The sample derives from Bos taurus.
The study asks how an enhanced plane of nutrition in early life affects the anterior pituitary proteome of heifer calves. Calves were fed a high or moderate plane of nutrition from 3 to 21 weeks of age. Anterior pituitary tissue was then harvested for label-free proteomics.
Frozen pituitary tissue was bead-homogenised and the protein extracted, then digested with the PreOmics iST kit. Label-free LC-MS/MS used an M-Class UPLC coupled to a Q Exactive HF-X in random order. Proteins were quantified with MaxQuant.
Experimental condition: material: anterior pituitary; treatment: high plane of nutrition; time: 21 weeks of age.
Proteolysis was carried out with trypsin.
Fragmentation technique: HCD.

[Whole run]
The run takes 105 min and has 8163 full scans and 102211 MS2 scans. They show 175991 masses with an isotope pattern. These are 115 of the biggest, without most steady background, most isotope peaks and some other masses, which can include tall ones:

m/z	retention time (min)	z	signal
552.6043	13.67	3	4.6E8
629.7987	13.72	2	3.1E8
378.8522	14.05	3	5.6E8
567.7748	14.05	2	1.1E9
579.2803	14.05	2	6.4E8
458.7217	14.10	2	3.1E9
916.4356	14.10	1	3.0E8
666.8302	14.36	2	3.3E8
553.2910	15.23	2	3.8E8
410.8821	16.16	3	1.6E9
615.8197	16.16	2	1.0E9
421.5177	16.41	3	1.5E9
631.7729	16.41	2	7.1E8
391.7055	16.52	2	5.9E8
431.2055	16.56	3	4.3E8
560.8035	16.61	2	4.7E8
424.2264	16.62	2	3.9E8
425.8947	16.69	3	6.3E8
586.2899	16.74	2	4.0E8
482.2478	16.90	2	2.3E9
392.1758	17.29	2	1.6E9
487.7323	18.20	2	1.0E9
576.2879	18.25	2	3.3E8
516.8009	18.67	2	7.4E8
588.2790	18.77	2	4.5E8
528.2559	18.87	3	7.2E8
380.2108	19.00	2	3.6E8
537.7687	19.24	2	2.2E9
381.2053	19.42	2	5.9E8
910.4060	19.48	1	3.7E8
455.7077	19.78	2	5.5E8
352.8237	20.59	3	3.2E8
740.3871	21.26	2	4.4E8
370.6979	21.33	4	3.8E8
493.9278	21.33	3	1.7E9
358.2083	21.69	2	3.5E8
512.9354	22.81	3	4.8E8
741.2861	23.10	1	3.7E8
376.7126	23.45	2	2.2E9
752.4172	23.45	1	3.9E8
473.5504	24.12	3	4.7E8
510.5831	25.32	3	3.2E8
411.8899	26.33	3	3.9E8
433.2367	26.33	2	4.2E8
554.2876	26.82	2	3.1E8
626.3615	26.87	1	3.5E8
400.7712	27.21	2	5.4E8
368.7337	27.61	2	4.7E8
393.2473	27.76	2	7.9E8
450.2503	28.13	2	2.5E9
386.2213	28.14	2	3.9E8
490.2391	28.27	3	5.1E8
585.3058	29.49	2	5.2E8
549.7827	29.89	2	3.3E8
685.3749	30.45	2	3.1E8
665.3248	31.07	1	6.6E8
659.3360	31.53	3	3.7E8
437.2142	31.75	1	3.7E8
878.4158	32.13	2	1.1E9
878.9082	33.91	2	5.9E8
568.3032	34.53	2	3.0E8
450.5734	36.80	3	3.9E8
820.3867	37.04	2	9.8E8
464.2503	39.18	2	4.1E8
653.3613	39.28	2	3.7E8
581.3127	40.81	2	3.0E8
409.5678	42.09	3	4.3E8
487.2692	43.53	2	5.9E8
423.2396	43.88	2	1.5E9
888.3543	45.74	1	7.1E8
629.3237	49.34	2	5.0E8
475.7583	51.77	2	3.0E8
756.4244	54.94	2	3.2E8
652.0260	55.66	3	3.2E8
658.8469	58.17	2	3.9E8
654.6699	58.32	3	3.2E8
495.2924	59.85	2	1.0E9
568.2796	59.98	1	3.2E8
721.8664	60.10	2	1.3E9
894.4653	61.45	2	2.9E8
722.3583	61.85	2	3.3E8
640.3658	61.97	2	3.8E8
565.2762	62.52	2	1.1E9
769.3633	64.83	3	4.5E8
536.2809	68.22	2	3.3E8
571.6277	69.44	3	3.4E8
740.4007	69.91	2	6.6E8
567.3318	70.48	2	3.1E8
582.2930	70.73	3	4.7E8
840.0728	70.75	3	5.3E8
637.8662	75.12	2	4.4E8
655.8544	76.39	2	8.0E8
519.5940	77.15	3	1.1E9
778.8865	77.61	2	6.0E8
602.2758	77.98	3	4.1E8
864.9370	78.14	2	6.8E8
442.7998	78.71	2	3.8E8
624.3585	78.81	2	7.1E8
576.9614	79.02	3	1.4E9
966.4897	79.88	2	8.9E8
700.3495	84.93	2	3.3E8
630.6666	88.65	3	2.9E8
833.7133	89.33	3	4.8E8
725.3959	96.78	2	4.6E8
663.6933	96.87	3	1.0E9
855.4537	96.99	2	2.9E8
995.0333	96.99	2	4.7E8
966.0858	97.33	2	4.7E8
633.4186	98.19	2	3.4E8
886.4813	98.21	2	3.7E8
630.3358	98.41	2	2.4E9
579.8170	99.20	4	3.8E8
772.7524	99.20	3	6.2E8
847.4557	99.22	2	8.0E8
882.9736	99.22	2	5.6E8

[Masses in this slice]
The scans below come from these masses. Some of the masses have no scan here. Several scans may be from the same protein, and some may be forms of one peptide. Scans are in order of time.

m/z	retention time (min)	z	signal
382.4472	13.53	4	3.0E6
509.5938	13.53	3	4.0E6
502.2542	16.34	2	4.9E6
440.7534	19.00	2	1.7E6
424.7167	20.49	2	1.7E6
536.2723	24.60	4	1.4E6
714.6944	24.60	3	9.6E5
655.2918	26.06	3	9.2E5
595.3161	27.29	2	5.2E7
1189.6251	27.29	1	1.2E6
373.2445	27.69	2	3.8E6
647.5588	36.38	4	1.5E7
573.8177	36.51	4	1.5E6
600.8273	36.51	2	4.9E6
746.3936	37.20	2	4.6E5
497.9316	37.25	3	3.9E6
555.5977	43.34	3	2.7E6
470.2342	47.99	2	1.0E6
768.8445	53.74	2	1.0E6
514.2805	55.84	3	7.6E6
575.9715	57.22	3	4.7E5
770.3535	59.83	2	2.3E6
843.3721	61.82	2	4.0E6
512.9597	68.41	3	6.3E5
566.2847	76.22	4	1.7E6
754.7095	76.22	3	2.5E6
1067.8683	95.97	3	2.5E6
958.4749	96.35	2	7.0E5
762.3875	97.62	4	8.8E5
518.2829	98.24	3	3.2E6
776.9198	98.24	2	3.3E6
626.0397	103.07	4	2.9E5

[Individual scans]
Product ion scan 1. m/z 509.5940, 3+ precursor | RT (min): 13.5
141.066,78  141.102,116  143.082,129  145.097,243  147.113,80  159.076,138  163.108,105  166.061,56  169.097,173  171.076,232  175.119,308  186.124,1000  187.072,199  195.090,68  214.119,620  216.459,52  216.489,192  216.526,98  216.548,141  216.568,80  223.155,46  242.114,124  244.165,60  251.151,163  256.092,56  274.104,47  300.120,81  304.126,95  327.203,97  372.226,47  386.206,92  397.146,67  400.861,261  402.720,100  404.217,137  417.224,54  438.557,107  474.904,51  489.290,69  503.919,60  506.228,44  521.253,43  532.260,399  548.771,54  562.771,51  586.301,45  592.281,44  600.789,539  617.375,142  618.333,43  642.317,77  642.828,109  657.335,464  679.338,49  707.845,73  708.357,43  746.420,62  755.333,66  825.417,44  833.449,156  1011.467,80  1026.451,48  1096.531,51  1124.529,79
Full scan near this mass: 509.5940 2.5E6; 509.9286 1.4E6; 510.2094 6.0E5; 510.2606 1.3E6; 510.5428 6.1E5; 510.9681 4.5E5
What each peak is: y1 +R (175.119); y4 +SAR (489.290); y5 +E (618.333); y7++ +SV (402.720); y10++ +GSD (532.260); y11++ +H (600.789); y11+++ (400.861); y12++ +I (657.335); y12+++ (438.557); b2 +NV (214.119); b3 +I (327.203); y11-NH3++ (592.281); a2 (186.124); prec-NH3+++ (503.919); int(SA-H2O) (141.066); int(SA) (159.076); int(HG) (195.090); int(IH-CO) (223.155); int(IH) (251.151); int(HGSD) (397.146)
Peptide: NVIHGSDSVESARR - 0.99
From: Nucleoside diphosphate kinase (NME3, A5PK70)

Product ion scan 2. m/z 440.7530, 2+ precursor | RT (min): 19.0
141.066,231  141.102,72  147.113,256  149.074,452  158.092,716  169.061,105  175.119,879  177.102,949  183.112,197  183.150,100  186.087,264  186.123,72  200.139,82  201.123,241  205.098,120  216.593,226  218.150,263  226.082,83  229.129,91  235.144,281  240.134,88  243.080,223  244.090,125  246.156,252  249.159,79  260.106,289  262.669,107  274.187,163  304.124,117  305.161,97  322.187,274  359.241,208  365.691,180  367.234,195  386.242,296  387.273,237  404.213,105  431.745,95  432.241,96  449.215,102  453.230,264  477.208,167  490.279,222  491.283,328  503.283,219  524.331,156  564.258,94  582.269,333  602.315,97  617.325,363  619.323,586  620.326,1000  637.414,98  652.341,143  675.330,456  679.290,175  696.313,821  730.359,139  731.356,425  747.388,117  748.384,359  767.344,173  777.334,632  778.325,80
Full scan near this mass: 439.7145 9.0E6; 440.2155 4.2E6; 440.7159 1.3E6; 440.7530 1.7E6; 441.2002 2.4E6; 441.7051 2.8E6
What each peak is: y1 +R (175.119); y2 +V (274.187); y3 +L (387.273); y4 +H (524.331); y4++ (262.669); y5 +L (637.414); b2 +QD (244.090); y1-NH3 (158.092); b2-H2O (226.082); b4-NH3 (477.208); prec-H2O++ (431.745); prec-NH3++ (432.241)
Peptide: QDLHLVR - 0.98
From: m7GpppX diphosphatase (DCPS, Q8MJJ7)

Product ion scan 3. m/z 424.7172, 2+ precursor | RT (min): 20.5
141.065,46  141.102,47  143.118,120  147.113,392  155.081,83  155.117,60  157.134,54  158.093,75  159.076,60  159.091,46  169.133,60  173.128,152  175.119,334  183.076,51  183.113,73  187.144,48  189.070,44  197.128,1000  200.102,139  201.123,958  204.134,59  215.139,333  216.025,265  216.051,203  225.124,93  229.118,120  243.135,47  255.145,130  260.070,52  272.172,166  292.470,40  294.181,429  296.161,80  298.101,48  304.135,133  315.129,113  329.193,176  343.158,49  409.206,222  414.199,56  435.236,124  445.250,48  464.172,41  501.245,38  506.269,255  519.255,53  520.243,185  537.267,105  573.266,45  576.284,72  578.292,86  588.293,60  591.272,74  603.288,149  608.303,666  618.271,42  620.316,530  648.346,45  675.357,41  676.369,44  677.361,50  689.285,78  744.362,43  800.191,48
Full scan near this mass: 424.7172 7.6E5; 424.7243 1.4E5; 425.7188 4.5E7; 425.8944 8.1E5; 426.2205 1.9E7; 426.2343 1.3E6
What each peak is: y1 +R (175.119); y2 +P (272.172); y3 +Y (435.236); y4 +A (506.269); y5 +N (620.316); b2 +DL (229.118); b3 +N (343.158); b4 +A (414.199); y1-NH3 (158.093); y2-NH3 (255.145); y5-NH3 (603.288); a2 (201.123)
Peptide: DLNAYPR - 0.99
From: Methylosome subunit pICln (CLNS1A, Q1LZ90)

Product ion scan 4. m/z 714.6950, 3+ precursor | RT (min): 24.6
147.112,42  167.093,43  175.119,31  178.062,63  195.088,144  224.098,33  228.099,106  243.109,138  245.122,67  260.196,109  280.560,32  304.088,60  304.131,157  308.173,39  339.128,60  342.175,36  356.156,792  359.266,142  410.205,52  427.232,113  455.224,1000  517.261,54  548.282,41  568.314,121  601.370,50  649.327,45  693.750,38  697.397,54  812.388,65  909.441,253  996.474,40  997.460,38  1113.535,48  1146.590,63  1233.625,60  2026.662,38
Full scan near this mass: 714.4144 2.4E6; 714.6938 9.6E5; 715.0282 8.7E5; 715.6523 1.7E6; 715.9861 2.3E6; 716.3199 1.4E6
What each peak is: y1 +R (175.119); y5 (548.282); y6 +T (649.327); y7 +Y (812.388); y8 +P (909.441); y8++ (455.224); y9 +S (996.474); b2 +GH (195.088); b3 +L (308.173); b10++ (517.261); b11 +L (1146.590); b12 +S (1233.625); a2 (167.093)
Peptide: GHLSRPEAQGLSPYTTSANR - 0.90
From: Metastasis associated 1 family member 2 (MTA2, Q1RMW3)

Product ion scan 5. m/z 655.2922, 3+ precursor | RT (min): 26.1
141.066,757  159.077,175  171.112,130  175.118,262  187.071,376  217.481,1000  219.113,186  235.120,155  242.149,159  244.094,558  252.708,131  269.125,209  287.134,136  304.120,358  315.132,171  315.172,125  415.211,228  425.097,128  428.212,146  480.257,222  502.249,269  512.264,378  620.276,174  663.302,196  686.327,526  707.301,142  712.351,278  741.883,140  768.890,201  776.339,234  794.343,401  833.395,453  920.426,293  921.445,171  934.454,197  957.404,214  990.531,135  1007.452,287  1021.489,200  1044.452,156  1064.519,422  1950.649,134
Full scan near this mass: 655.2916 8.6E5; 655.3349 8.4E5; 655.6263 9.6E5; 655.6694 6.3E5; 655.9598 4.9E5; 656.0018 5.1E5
What each peak is: y3 +HMK (415.211); y4 +P (512.264); y6 +SS (686.327); y7 +F (833.395); y8 +S (920.426); y9 +S (1007.452); b5 (620.276); b7 +SS (794.343); b8 +Y (957.404)
Peptide: GRENYSSYSSFSSPHMK - 0.99
From: DBIRD complex subunit ZNF326 (ZNF326, F1MJM0)

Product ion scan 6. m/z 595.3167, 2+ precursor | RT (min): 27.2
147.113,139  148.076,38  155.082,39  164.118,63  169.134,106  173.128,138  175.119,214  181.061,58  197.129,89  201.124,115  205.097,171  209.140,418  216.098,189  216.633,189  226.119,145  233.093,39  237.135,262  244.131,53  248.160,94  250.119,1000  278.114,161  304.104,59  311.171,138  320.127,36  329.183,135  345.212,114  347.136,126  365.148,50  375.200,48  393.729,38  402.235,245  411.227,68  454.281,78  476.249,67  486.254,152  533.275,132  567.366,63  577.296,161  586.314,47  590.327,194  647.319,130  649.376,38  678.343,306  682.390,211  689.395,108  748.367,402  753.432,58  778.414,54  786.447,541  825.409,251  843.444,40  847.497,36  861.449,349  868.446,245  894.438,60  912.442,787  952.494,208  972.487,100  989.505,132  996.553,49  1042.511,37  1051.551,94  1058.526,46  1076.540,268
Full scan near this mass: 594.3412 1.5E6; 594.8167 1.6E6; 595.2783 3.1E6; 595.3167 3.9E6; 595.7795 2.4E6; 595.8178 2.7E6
What each peak is: y1 +K (147.113); y2 +T (248.160); y3 +P (345.212); y4 +G (402.235); y5 +M (533.275); y6 +N (647.319); y7 +T (748.367); y8 +L (861.449); y9 +Q (989.505); y10 +S (1076.540); b2 +IS (201.124); b3 +Q (329.183); y8-H2O (843.444); y9-NH3 (972.487); y9-H2O++ (486.254); y10-H2O (1058.526); b3-H2O (311.171); a2 (173.128); prec-H2O++ (586.314); int(TNM) (347.136)
Peptide: ISQLTNMGPTK - 0.99
From: Fibrinogen beta chain (FGB, P02676)

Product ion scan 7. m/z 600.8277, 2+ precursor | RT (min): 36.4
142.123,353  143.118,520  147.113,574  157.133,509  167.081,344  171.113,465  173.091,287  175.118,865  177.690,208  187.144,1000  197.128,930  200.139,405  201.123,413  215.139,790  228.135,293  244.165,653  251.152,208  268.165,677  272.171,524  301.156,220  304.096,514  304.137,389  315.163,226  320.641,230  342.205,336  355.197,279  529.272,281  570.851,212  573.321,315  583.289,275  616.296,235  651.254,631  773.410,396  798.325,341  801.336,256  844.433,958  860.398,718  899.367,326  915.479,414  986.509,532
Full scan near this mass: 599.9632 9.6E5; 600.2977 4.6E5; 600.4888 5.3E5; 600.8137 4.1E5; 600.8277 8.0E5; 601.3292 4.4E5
What each peak is: y1 +K (147.113); y2 +P (244.165); y5 +SLE (573.321); y7 +AE (773.410); y8 +A (844.433); y9 +A (915.479); y10 +A (986.509); b2 +LT (215.139); y3-H2O (355.197); b2-H2O (197.128); b3-H2O (268.165); a2 (187.144); int(TA) (173.091); int(SL) (201.123); int(TAAA) (315.163)
Peptide: LTAAAAESLEPK - 0.99
From: Protein phosphatase 1 regulatory inhibitor subunit 2 (PPP1R2, A0AAA9S627)

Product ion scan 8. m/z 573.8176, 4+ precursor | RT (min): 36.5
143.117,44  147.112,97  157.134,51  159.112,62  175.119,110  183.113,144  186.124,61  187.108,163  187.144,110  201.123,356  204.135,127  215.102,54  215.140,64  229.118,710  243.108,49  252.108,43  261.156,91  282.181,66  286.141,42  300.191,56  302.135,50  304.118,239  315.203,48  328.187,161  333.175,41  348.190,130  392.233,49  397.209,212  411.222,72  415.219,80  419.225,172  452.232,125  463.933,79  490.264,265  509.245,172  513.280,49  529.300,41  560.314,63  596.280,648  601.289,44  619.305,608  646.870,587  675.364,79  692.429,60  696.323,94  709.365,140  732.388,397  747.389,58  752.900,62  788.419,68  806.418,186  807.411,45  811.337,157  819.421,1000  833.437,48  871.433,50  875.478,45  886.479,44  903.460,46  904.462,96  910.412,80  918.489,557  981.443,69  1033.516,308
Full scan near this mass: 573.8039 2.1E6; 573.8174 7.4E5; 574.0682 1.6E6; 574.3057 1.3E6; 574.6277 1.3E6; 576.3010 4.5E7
What each peak is: y1 +R (175.119); y4 +GGY (452.232); y5 +G (509.245); y6 +S (596.280); y7 +I (709.365); y8 +P (806.418); y9 +P (903.460); b11++ (646.870); b12+++ +P (463.933)
Peptide: K[+57.0215]KEEAPSLRPVPPPISGGGYR - 0.25; alternatively [+57.0215]-KKEEAPSLRPVPPPISGGGYR - 0.10
The doubt is over which residue is modified.
From: Fibrinogen beta chain (FGB, P02676), if the peptide is right

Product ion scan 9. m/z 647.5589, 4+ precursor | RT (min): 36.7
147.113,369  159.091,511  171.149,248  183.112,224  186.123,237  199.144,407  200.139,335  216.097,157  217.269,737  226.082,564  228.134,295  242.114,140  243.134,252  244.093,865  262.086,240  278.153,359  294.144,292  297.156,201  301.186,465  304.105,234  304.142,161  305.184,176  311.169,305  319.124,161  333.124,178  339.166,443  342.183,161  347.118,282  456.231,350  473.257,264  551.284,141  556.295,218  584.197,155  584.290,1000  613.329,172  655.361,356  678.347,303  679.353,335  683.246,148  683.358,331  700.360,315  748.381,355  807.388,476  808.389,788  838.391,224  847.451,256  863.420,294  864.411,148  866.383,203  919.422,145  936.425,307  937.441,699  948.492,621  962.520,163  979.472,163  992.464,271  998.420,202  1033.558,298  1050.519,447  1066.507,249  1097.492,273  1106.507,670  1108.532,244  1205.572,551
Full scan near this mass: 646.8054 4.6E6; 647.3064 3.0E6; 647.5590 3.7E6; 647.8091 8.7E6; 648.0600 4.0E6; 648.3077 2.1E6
What each peak is: y1 +K (147.113); y5 (613.329); y6 +S (700.360); y7 +Y (863.420); y8 +E (992.464); y9 +N (1106.507); y10 +V (1205.572); y18++ (1066.507); b3 +GRQ (342.183); b4 +N (456.231); b5 +Q (584.290); b6 +V (683.358); a5 (556.295); a6 (655.361)
Peptide: GRQNQVQDNENVVNEYSSHLEK - 0.99
From: Fibrinogen beta chain (FGB, P02676)

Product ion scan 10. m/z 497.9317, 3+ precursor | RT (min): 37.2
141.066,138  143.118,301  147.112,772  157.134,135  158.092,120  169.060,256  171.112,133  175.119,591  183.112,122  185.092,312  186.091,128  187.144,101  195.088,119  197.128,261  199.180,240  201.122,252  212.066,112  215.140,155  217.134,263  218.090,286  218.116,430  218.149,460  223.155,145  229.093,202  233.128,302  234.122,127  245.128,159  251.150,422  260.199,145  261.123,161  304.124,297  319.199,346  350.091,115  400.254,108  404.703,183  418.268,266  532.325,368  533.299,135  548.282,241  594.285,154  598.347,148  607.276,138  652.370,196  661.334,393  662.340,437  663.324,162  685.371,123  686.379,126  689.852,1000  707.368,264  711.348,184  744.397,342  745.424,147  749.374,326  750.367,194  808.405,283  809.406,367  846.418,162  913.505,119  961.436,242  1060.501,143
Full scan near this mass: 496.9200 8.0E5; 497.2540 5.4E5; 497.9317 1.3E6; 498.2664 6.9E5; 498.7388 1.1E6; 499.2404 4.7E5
What each peak is: y1 +K (147.112); y2 +A (218.149); y3 +T (319.199); y4 +V (418.268); y5 +D (533.299); y6 +E (662.340); y11++ (661.334); y12++ +G (689.852); b2 +IG (171.112); y2-NH3 (201.122); y4-H2O (400.254); a2 (143.118)
Peptide: IGIFRQDEDVTAK - 0.99
From: Calcium-transporting ATPase (ATP2A2, A0AAA9T933)

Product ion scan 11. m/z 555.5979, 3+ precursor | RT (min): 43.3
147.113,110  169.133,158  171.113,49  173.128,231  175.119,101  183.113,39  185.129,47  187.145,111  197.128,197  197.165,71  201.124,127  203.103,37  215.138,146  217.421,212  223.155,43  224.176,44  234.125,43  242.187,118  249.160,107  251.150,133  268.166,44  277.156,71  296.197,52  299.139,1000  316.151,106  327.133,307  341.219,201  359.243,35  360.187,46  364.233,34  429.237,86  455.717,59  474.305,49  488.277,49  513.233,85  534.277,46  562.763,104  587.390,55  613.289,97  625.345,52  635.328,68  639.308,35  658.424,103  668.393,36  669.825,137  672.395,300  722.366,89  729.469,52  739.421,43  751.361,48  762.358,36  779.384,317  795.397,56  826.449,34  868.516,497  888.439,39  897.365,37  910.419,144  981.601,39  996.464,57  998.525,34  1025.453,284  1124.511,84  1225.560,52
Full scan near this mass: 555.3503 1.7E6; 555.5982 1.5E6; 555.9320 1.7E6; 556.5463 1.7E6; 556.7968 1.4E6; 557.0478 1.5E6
What each peak is: y1 +K (147.113); y4 +AC[+57.0215]R (534.277); y5 +T (635.328); y6 +S (722.366); y7 +G (779.384); y8 +M (910.419); y8++ (455.717); y9 +D (1025.453); y9++ (513.233); y10 +V (1124.511); y10++ (562.763); y11 +T (1225.560); y11++ (613.289); y12++ +L (669.825); y13++ +Y (751.361); b2 +YY (327.133); y7-NH3 (762.358); a2 (299.139); int(TV-CO) (173.128); int(TV-H2O) (183.113); int(LT-CO) (187.145); int(LT-H2O) (197.128); int(TV) (201.124); int(LT) (215.138); int(YL-CO) (249.160); int(YL) (277.156); int(TVD) (316.151); int(LTVD) (429.237)
Peptide: YYLTVDMGSTAC[+57.0215]RK - 0.99
From: Cystatin E/M (CST6, Q5DPW9)

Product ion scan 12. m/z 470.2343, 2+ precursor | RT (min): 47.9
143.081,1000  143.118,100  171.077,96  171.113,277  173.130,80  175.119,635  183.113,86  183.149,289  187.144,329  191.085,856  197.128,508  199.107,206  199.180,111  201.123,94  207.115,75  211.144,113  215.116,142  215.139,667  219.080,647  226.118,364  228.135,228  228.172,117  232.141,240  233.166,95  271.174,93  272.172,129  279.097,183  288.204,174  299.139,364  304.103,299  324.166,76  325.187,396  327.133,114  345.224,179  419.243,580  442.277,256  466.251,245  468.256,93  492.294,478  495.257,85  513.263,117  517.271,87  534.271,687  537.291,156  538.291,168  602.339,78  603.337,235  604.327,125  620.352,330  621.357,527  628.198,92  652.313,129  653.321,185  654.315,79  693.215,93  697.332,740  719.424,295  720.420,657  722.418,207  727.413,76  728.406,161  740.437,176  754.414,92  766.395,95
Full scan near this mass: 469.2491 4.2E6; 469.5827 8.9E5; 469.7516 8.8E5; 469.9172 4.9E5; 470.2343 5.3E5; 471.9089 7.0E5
What each peak is: y1 +R (175.119); y2 +I (288.204); y3 +M (419.243); y4 +D (534.271); y5 +Y (697.332); y2-NH3 (271.174); a2 (215.139)
Peptide: EIYDMIR - 0.99
From: Inactive hydroxysteroid dehydrogenase-like protein 1 (HSDL1, A5PJF6)

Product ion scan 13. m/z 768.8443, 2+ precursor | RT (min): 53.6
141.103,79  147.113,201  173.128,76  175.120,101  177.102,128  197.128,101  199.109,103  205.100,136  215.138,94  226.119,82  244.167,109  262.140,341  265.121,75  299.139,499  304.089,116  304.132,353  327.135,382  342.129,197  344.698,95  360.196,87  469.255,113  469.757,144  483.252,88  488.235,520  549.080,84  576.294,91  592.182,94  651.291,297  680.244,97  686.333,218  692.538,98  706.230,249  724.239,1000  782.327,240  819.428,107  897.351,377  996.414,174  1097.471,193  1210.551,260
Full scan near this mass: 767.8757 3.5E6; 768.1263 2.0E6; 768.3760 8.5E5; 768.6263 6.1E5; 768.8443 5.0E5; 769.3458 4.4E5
Compared with scan 11, the neutral mass is about 128.10 Da lighter. The peaks in common include scan 11's b2. Shifted by that mass: that scan's y7 to 651.291 (y6 here), y8 to 782.327 (y7 here), y9 to 897.351 (y8 here), y10 to 996.414 (y9 here), y11 to 1097.471 (y10 here).
What each peak is: y1 +R (175.120); y6 (651.291); y7 +M (782.327); y8 +D (897.351); y9 +V (996.414); y10 +T (1097.471); y11 +L (1210.551); b2 +YY (327.135); a2 (299.139)
Peptide: YYLTVDMGSTAC[+57.0215]R - 0.99
From: Cystatin E/M (CST6, Q5DPW9)

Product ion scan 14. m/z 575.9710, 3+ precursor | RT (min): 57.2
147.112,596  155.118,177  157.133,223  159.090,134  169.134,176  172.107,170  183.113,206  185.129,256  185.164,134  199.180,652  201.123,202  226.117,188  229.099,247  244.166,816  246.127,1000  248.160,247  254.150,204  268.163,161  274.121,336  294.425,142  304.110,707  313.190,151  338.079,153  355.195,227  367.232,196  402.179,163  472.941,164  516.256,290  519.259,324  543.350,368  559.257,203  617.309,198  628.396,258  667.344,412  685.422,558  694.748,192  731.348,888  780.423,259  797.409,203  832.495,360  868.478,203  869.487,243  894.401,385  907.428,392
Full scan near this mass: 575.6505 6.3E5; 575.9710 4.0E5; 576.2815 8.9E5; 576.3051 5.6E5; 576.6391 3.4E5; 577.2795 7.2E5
What each peak is: y1 +K (147.112); y2 +T (248.160); y6 (628.396); y7 +G (685.422); y8 +F (832.495); b4 (516.256); b5 +T (617.309); b6 +N (731.348); b7 +Y (894.401); int(GPV) (254.150); int(PVA) (268.163)
Peptide: RVMETNYFGPVALTK - 0.99
From: Dehydrogenase/reductase SDR family member 7B (DHRS7B, Q3T0R4)

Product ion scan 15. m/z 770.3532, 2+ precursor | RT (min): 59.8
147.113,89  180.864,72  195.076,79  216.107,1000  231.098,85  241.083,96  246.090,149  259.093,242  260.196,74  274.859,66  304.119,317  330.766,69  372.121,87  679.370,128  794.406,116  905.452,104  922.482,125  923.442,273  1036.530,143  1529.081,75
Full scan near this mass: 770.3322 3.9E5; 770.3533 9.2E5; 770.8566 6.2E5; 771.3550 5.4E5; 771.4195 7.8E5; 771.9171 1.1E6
What each peak is: y1 +K (147.113); y2 +I (260.196); y6 (679.370); y7 +D (794.406); y8 +E (923.442); y9 +L (1036.530); b2 +EE (259.093); b2-H2O (241.083); b3-H2O (372.121); a2 (231.098); int(MN) (246.090)
Peptide: EEMNLEDSANFIK - 0.99
From: Calcium-transporting ATPase (ATP2A2, A0AAA9T933)

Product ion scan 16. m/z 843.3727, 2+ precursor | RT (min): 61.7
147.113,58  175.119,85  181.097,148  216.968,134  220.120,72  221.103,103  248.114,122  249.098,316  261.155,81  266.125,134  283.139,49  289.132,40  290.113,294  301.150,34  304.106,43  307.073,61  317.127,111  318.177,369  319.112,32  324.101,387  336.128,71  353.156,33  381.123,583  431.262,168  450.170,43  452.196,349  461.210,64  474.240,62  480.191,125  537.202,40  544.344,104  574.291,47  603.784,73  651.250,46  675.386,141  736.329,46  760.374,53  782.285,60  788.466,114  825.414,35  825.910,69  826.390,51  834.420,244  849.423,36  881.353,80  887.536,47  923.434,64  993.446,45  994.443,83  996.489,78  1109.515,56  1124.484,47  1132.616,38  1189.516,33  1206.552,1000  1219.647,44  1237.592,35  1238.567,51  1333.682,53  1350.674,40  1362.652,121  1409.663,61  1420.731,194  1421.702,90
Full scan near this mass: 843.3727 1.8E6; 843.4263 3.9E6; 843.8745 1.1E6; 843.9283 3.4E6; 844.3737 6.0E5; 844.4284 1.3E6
What each peak is: y1 +R (175.119); y4 +GND (461.210); y5 +L (574.291); y6 +W (760.374); y7 +Y (923.434); y10 +PGE (1206.552); y10++ (603.784); y12 +GV (1362.652); b2 +YC[+57.0215] (324.101); b3 +G (381.123); b4 +V (480.191); y10-NH3 (1189.516); a4 (452.196); int(C[+57.0215]GV) (317.127)
Peptide: YC[+57.0215]GVPGEYWLGNDR - 0.99
From: Fibrinogen beta chain (FGB, P02676)

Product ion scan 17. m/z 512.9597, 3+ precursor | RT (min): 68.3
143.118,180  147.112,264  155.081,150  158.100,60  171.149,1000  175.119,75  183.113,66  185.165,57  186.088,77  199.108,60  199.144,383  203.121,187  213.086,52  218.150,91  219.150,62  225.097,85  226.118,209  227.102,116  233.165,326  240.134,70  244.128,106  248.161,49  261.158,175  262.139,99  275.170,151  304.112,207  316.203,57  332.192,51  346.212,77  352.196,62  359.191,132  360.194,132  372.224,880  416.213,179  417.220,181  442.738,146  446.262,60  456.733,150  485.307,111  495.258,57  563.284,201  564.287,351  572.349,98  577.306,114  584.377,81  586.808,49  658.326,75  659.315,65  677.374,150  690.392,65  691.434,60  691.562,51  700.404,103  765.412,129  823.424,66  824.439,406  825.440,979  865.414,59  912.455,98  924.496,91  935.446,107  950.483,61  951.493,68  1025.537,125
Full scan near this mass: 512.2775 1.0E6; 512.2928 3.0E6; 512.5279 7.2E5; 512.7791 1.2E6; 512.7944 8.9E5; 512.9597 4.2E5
What each peak is: y1 +R (175.119); y5 (572.349); y6 +Q (700.404); b3 +HTI (352.196); b5 +PQ (577.306); b6 +I (690.392)
Peptide: HTIPQIFQAVVQR - 0.90
From: Long-chain fatty acid transport protein 1 (SLC27A1, Q3ZKN0)

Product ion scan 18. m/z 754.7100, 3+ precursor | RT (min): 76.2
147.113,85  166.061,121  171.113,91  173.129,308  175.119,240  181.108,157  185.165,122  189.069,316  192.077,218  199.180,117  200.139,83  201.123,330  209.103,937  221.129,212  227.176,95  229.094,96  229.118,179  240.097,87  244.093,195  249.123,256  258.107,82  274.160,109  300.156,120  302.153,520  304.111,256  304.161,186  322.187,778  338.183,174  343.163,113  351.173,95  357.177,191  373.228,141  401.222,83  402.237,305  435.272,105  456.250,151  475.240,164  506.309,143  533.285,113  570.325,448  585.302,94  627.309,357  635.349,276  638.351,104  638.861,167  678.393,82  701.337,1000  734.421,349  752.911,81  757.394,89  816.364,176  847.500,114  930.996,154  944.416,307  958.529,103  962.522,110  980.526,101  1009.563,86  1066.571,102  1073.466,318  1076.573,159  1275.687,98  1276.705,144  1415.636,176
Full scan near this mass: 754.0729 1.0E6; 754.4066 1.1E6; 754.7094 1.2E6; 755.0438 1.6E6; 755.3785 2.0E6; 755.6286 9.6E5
What each peak is: y1 +R (175.119); y2 +Y (338.183); y3 +H (475.240); y5 +PE (701.337); y5++ (351.173); y6 +D (816.364); y7 +Q (944.416); y8 +E (1073.466); y11 +DNL (1415.636); b2 +AH (209.103); b3 +L (322.187); b4 +L (435.272); b5 +A (506.309); b6 +E (635.349); b7 +V (734.421); b8 +I (847.500); b9 +D (962.522); b10 +N (1076.573); a2 (181.108); int(LL-CO) (199.180); int(EV-CO) (201.123); int(LL) (227.176); int(EV) (229.118); int(EQ-H2O) (240.097); int(QD) (244.093); int(EQ) (258.107); int(AEV) (300.156); int(IDN) (343.163); int(NLE) (357.177)
Peptide: AHLLAEVIDNLEQDPEHYR - 0.99
From: a variant or close relative of m7GpppX diphosphatase (DCPS, Q8MJJ7)
Probably co-isolated: MGLVDQLVEPLGPGVKPPEER (3+), giving b2 (189.069); b3 (302.153); y2 (304.161); b4 (401.222); y5 (627.309); b7 (757.394)

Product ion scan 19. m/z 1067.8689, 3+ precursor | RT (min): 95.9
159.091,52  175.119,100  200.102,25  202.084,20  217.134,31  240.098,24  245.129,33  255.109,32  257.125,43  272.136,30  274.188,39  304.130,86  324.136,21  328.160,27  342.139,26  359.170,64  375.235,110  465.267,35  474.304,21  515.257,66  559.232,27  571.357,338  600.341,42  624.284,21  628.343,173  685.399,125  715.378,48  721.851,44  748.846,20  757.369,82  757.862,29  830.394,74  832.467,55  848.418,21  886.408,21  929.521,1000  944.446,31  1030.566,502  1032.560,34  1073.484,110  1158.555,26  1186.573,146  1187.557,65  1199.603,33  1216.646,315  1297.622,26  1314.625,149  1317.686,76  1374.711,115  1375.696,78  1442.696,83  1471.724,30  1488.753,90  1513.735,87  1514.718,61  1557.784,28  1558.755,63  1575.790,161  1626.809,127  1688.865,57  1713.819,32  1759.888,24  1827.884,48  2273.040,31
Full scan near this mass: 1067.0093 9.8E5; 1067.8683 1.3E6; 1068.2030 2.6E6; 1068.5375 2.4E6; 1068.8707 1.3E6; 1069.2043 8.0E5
What each peak is: y1 +R (175.119); y2 +V (274.188); y3 +T (375.235); y4 +V (474.304); y5 +P (571.357); y6 +N (685.399); y7 +F (832.467); y8 +P (929.521); y8++ (465.267); y9 +T (1030.566); y10 +W (1216.646); y11 +T (1317.686); y12 +G (1374.711); y13 +N (1488.753); y14 +S (1575.790); y15 +L (1688.865); y16 +A (1759.888); b2 +DR (272.136); b3 +S (359.170); b5 +GV (515.257); b6 +I (628.343); b7 +S (715.378); b8 +D (830.394); b9 +N (944.446); b10 +E (1073.484); b11 +L (1186.573); b12 +Q (1314.625); b13 +Q (1442.696); b13++ (721.851); b14 +A (1513.735); b14++ (757.369); b15 +L (1626.809); b16 +S (1713.819); b17 +N (1827.884); y13-NH3 (1471.724); y14-H2O (1557.784); y14-NH3 (1558.755); b2-NH3 (255.109); b3-NH3 (342.139); b12-NH3 (1297.622); b14-NH3++ (748.846); b16-H2O++ (848.418); int(QA) (200.102); int(SN) (202.084); int(PF-CO) (217.134); int(PF) (245.129); int(QQ) (257.125); int(QQA) (328.160); Imm-W (159.091)
Peptide: DRSGVISDNELQQALSNGTWTPFNPVTVR - 0.99
From: Programmed cell death protein 6 (PDCD6, A0AAA9T4F5)

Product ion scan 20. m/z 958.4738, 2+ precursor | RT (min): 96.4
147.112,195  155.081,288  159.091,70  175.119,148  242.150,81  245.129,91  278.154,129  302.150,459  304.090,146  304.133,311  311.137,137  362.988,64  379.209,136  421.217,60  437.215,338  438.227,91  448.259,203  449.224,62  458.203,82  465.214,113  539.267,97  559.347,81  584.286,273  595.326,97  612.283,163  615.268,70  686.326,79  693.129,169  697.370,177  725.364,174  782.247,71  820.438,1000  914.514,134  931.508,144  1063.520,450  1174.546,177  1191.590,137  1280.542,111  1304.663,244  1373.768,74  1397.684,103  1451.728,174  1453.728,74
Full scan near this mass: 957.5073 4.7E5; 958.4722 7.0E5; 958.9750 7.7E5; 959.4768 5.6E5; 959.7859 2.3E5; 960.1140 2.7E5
What each peak is: y1 +K (147.112); y2 +M (278.154); y4 +GL (448.259); y5 +F (595.326); y7 +PQ (820.438); y10 +GAD (1063.520); y11 +Q (1191.590); y12 +I (1304.663); y13 +F (1451.728); b2 +GP (155.081); b3 +F (302.150); b4 +Y (465.214); b5 +F (612.283); b6 +I (725.364); y11-NH3 (1174.546); a4 (437.215); a5 (584.286); a6 (697.370); int(IQ) (242.150); int(PF) (245.129); int(FY) (311.137); int(FGLM) (449.224)
Peptide: GPFYFIQGADPQFGLMK - 0.99
From: Serine/threonine-protein phosphatase CPPED1 (CPPED1, Q58DC0)

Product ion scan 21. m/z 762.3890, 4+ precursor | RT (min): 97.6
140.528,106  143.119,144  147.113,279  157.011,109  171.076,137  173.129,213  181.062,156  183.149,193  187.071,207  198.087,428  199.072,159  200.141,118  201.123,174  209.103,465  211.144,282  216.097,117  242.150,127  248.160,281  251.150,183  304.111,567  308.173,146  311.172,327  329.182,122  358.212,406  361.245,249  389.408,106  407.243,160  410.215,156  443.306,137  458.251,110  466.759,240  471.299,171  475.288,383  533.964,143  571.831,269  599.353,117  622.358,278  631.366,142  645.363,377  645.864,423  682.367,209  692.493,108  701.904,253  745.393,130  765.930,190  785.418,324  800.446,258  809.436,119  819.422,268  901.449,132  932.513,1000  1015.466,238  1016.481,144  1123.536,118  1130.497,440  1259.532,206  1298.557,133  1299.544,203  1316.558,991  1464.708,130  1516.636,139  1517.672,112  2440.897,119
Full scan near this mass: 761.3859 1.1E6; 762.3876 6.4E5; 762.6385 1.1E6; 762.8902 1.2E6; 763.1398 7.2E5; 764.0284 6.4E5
What each peak is: y1 +K (147.113); y2 +T (248.160); y3 +L (361.245); y4 +N (475.288); y5 +F (622.358); y6 +Y (785.418); y8 +DD (1015.466); y9 +D (1130.497); y10 +E (1259.532); y11 +G (1316.558); b2 +HA (209.103); b3 +V (308.173); b4 +V (407.243); b6 +FQ (682.367); b7 +H (819.422); b7++ (410.215); b8 +I (932.513); b8++ (466.759); b10++ +PL (571.831); b11++ +F (645.363); b12++ +L (701.904); b13++ +Q (765.930); b14++ +S (809.436); y11-H2O (1298.557); y11-NH3 (1299.544); b8-NH3++ (458.251); b14-H2O++ (800.446); int(SI-CO) (173.129); int(IP-CO) (183.149); int(GE) (187.071); int(QS-H2O) (198.087); int(SI) (201.123); int(IP) (211.144); int(QS) (216.097); int(LQ) (242.150); int(HI) (251.150); int(LQS-H2O) (311.172); int(LQS) (329.182); int(PLF) (358.212); int(IPLF) (471.299); int(PLFLQ) (599.353); b11++ 13C (645.864)
Peptide: HAVVFQHIPLFLQSIGEDDDYFNLTK - 0.99
From: Serine/threonine-protein phosphatase CPPED1 (CPPED1, Q58DC0)

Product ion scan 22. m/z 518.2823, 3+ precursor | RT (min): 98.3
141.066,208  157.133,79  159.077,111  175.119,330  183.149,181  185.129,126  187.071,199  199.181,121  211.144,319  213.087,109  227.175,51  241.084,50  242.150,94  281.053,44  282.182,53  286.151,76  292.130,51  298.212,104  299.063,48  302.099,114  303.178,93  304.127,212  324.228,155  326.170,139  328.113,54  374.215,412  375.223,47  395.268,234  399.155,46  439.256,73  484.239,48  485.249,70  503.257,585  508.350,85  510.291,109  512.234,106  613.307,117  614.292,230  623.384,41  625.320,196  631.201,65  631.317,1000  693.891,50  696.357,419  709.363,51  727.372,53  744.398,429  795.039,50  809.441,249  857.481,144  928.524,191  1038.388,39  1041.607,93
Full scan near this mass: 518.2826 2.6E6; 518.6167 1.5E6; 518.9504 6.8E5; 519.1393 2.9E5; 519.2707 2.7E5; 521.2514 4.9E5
What each peak is: y1 +R (175.119); y2 +Q (303.178); y3 +A (374.215); y4 +E (503.257); y5 +Q (631.317); y6 +L (744.398); y7 +L (857.481); y8 +A (928.524); y9 +L (1041.607); b2 +AD (187.071); b3 +D (302.099); b4 +P (399.155); b5 +L (512.234); b6 +L (625.320); b7 +A (696.357); b8 +L (809.441); y2-NH3 (286.151); y4-H2O (485.249); y5-H2O (613.307); y5-NH3 (614.292); y6-NH3 (727.372); a2 (159.077); a5 (484.239); int(LA-CO) (157.133); int(PL-CO) (183.149); int(LA) (185.129); int(LL-CO) (199.181); int(PL) (211.144); int(DP) (213.087); int(LL) (227.175); int(LQ) (242.150); int(LLA) (298.212); int(PLL) (324.228); int(DPL) (326.170); int(DDP) (328.113); int(PLLA) (395.268); int(DPLL) (439.256); int(PLLAL) (508.350)
Peptide: ADDPLLALLQEAQR - 0.99
From: m7GpppX diphosphatase (DCPS, Q8MJJ7)

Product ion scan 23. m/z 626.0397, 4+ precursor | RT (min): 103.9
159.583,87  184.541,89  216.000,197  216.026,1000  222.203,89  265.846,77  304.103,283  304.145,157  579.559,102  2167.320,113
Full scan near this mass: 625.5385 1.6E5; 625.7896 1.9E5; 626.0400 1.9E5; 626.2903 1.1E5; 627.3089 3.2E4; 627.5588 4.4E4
What each peak is: nothing assigned
Peptide: GDSAYLSGDVLVMDELGYMYFR - 0.60
From: Long-chain fatty acid transport protein 1 (SLC27A1, Q3ZKN0), if the peptide is right

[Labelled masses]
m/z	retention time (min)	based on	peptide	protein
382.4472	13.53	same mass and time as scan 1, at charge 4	NVIHGSDSVESARR	NME3
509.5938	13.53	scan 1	NVIHGSDSVESARR	NME3
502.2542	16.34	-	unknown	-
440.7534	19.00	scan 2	QDLHLVR	DCPS
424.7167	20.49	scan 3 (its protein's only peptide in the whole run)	DLNAYPR	CLNS1A (rests on one peptide)
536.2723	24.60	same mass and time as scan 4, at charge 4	GHLSRPEAQGLSPYTTSANR	MTA2
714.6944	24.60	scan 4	GHLSRPEAQGLSPYTTSANR	MTA2
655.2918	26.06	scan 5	GRENYSSYSSFSSPHMK	ZNF326
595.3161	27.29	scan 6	ISQLTNMGPTK	FGB
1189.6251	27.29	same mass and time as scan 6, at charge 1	ISQLTNMGPTK	FGB
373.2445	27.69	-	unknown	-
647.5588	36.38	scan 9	GRQNQVQDNENVVNEYSSHLEK	FGB
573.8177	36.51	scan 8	K[+57.0215]KEEAPSLRPVPPPISGGGYR (only a guess)	FGB, if the peptide is right
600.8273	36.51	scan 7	LTAAAAESLEPK	PPP1R2
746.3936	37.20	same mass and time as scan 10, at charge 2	IGIFRQDEDVTAK	ATP2A2
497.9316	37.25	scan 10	IGIFRQDEDVTAK	ATP2A2
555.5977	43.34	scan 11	YYLTVDMGSTAC[+57.0215]RK	CST6
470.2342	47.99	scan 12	EIYDMIR	HSDL1
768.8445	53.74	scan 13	YYLTVDMGSTAC[+57.0215]R	CST6
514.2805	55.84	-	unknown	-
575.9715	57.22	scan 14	RVMETNYFGPVALTK	DHRS7B
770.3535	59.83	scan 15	EEMNLEDSANFIK	ATP2A2
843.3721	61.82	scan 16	YC[+57.0215]GVPGEYWLGNDR	FGB
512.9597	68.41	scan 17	HTIPQIFQAVVQR	SLC27A1
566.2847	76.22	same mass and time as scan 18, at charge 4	AHLLAEVIDNLEQDPEHYR	a variant or close relative of DCPS
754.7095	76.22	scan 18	AHLLAEVIDNLEQDPEHYR	a variant or close relative of DCPS
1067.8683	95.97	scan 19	DRSGVISDNELQQALSNGTWTPFNPVTVR	PDCD6
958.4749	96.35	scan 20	GPFYFIQGADPQFGLMK	CPPED1
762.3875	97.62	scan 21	HAVVFQHIPLFLQSIGEDDDYFNLTK	CPPED1
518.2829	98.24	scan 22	ADDPLLALLQEAQR	DCPS
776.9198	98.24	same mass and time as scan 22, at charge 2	ADDPLLALLQEAQR	DCPS
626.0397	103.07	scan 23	GDSAYLSGDVLVMDELGYMYFR (uncertain)	SLC27A1, if the peptide is right

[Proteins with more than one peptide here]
- Scans 2, 18 and 22: 3 peptides of m7GpppX diphosphatase (DCPS, Q8MJJ7) or of its close relatives.
- Scans 6, 9 and 16: 3 peptides of Fibrinogen beta chain (FGB, P02676). These scans cover residues 134-155 and 292-316 of its 468 residues. Scan 8 may belong here too.
- Scans 10 and 15: 2 peptides of Calcium-transporting ATPase (ATP2A2, A0AAA9T933). These scans cover residues 573-585 and 638-650 of its 1042 residues.
- Scans 11 and 13: 2 peptides of Cystatin E/M (CST6, Q5DPW9). These scans cover residues 87-100 of its 149 residues.
- Scans 20 and 21: 2 peptides of Serine/threonine-protein phosphatase CPPED1 (CPPED1, Q58DC0). These scans cover residues 31-47 and 199-224 of its 313 residues.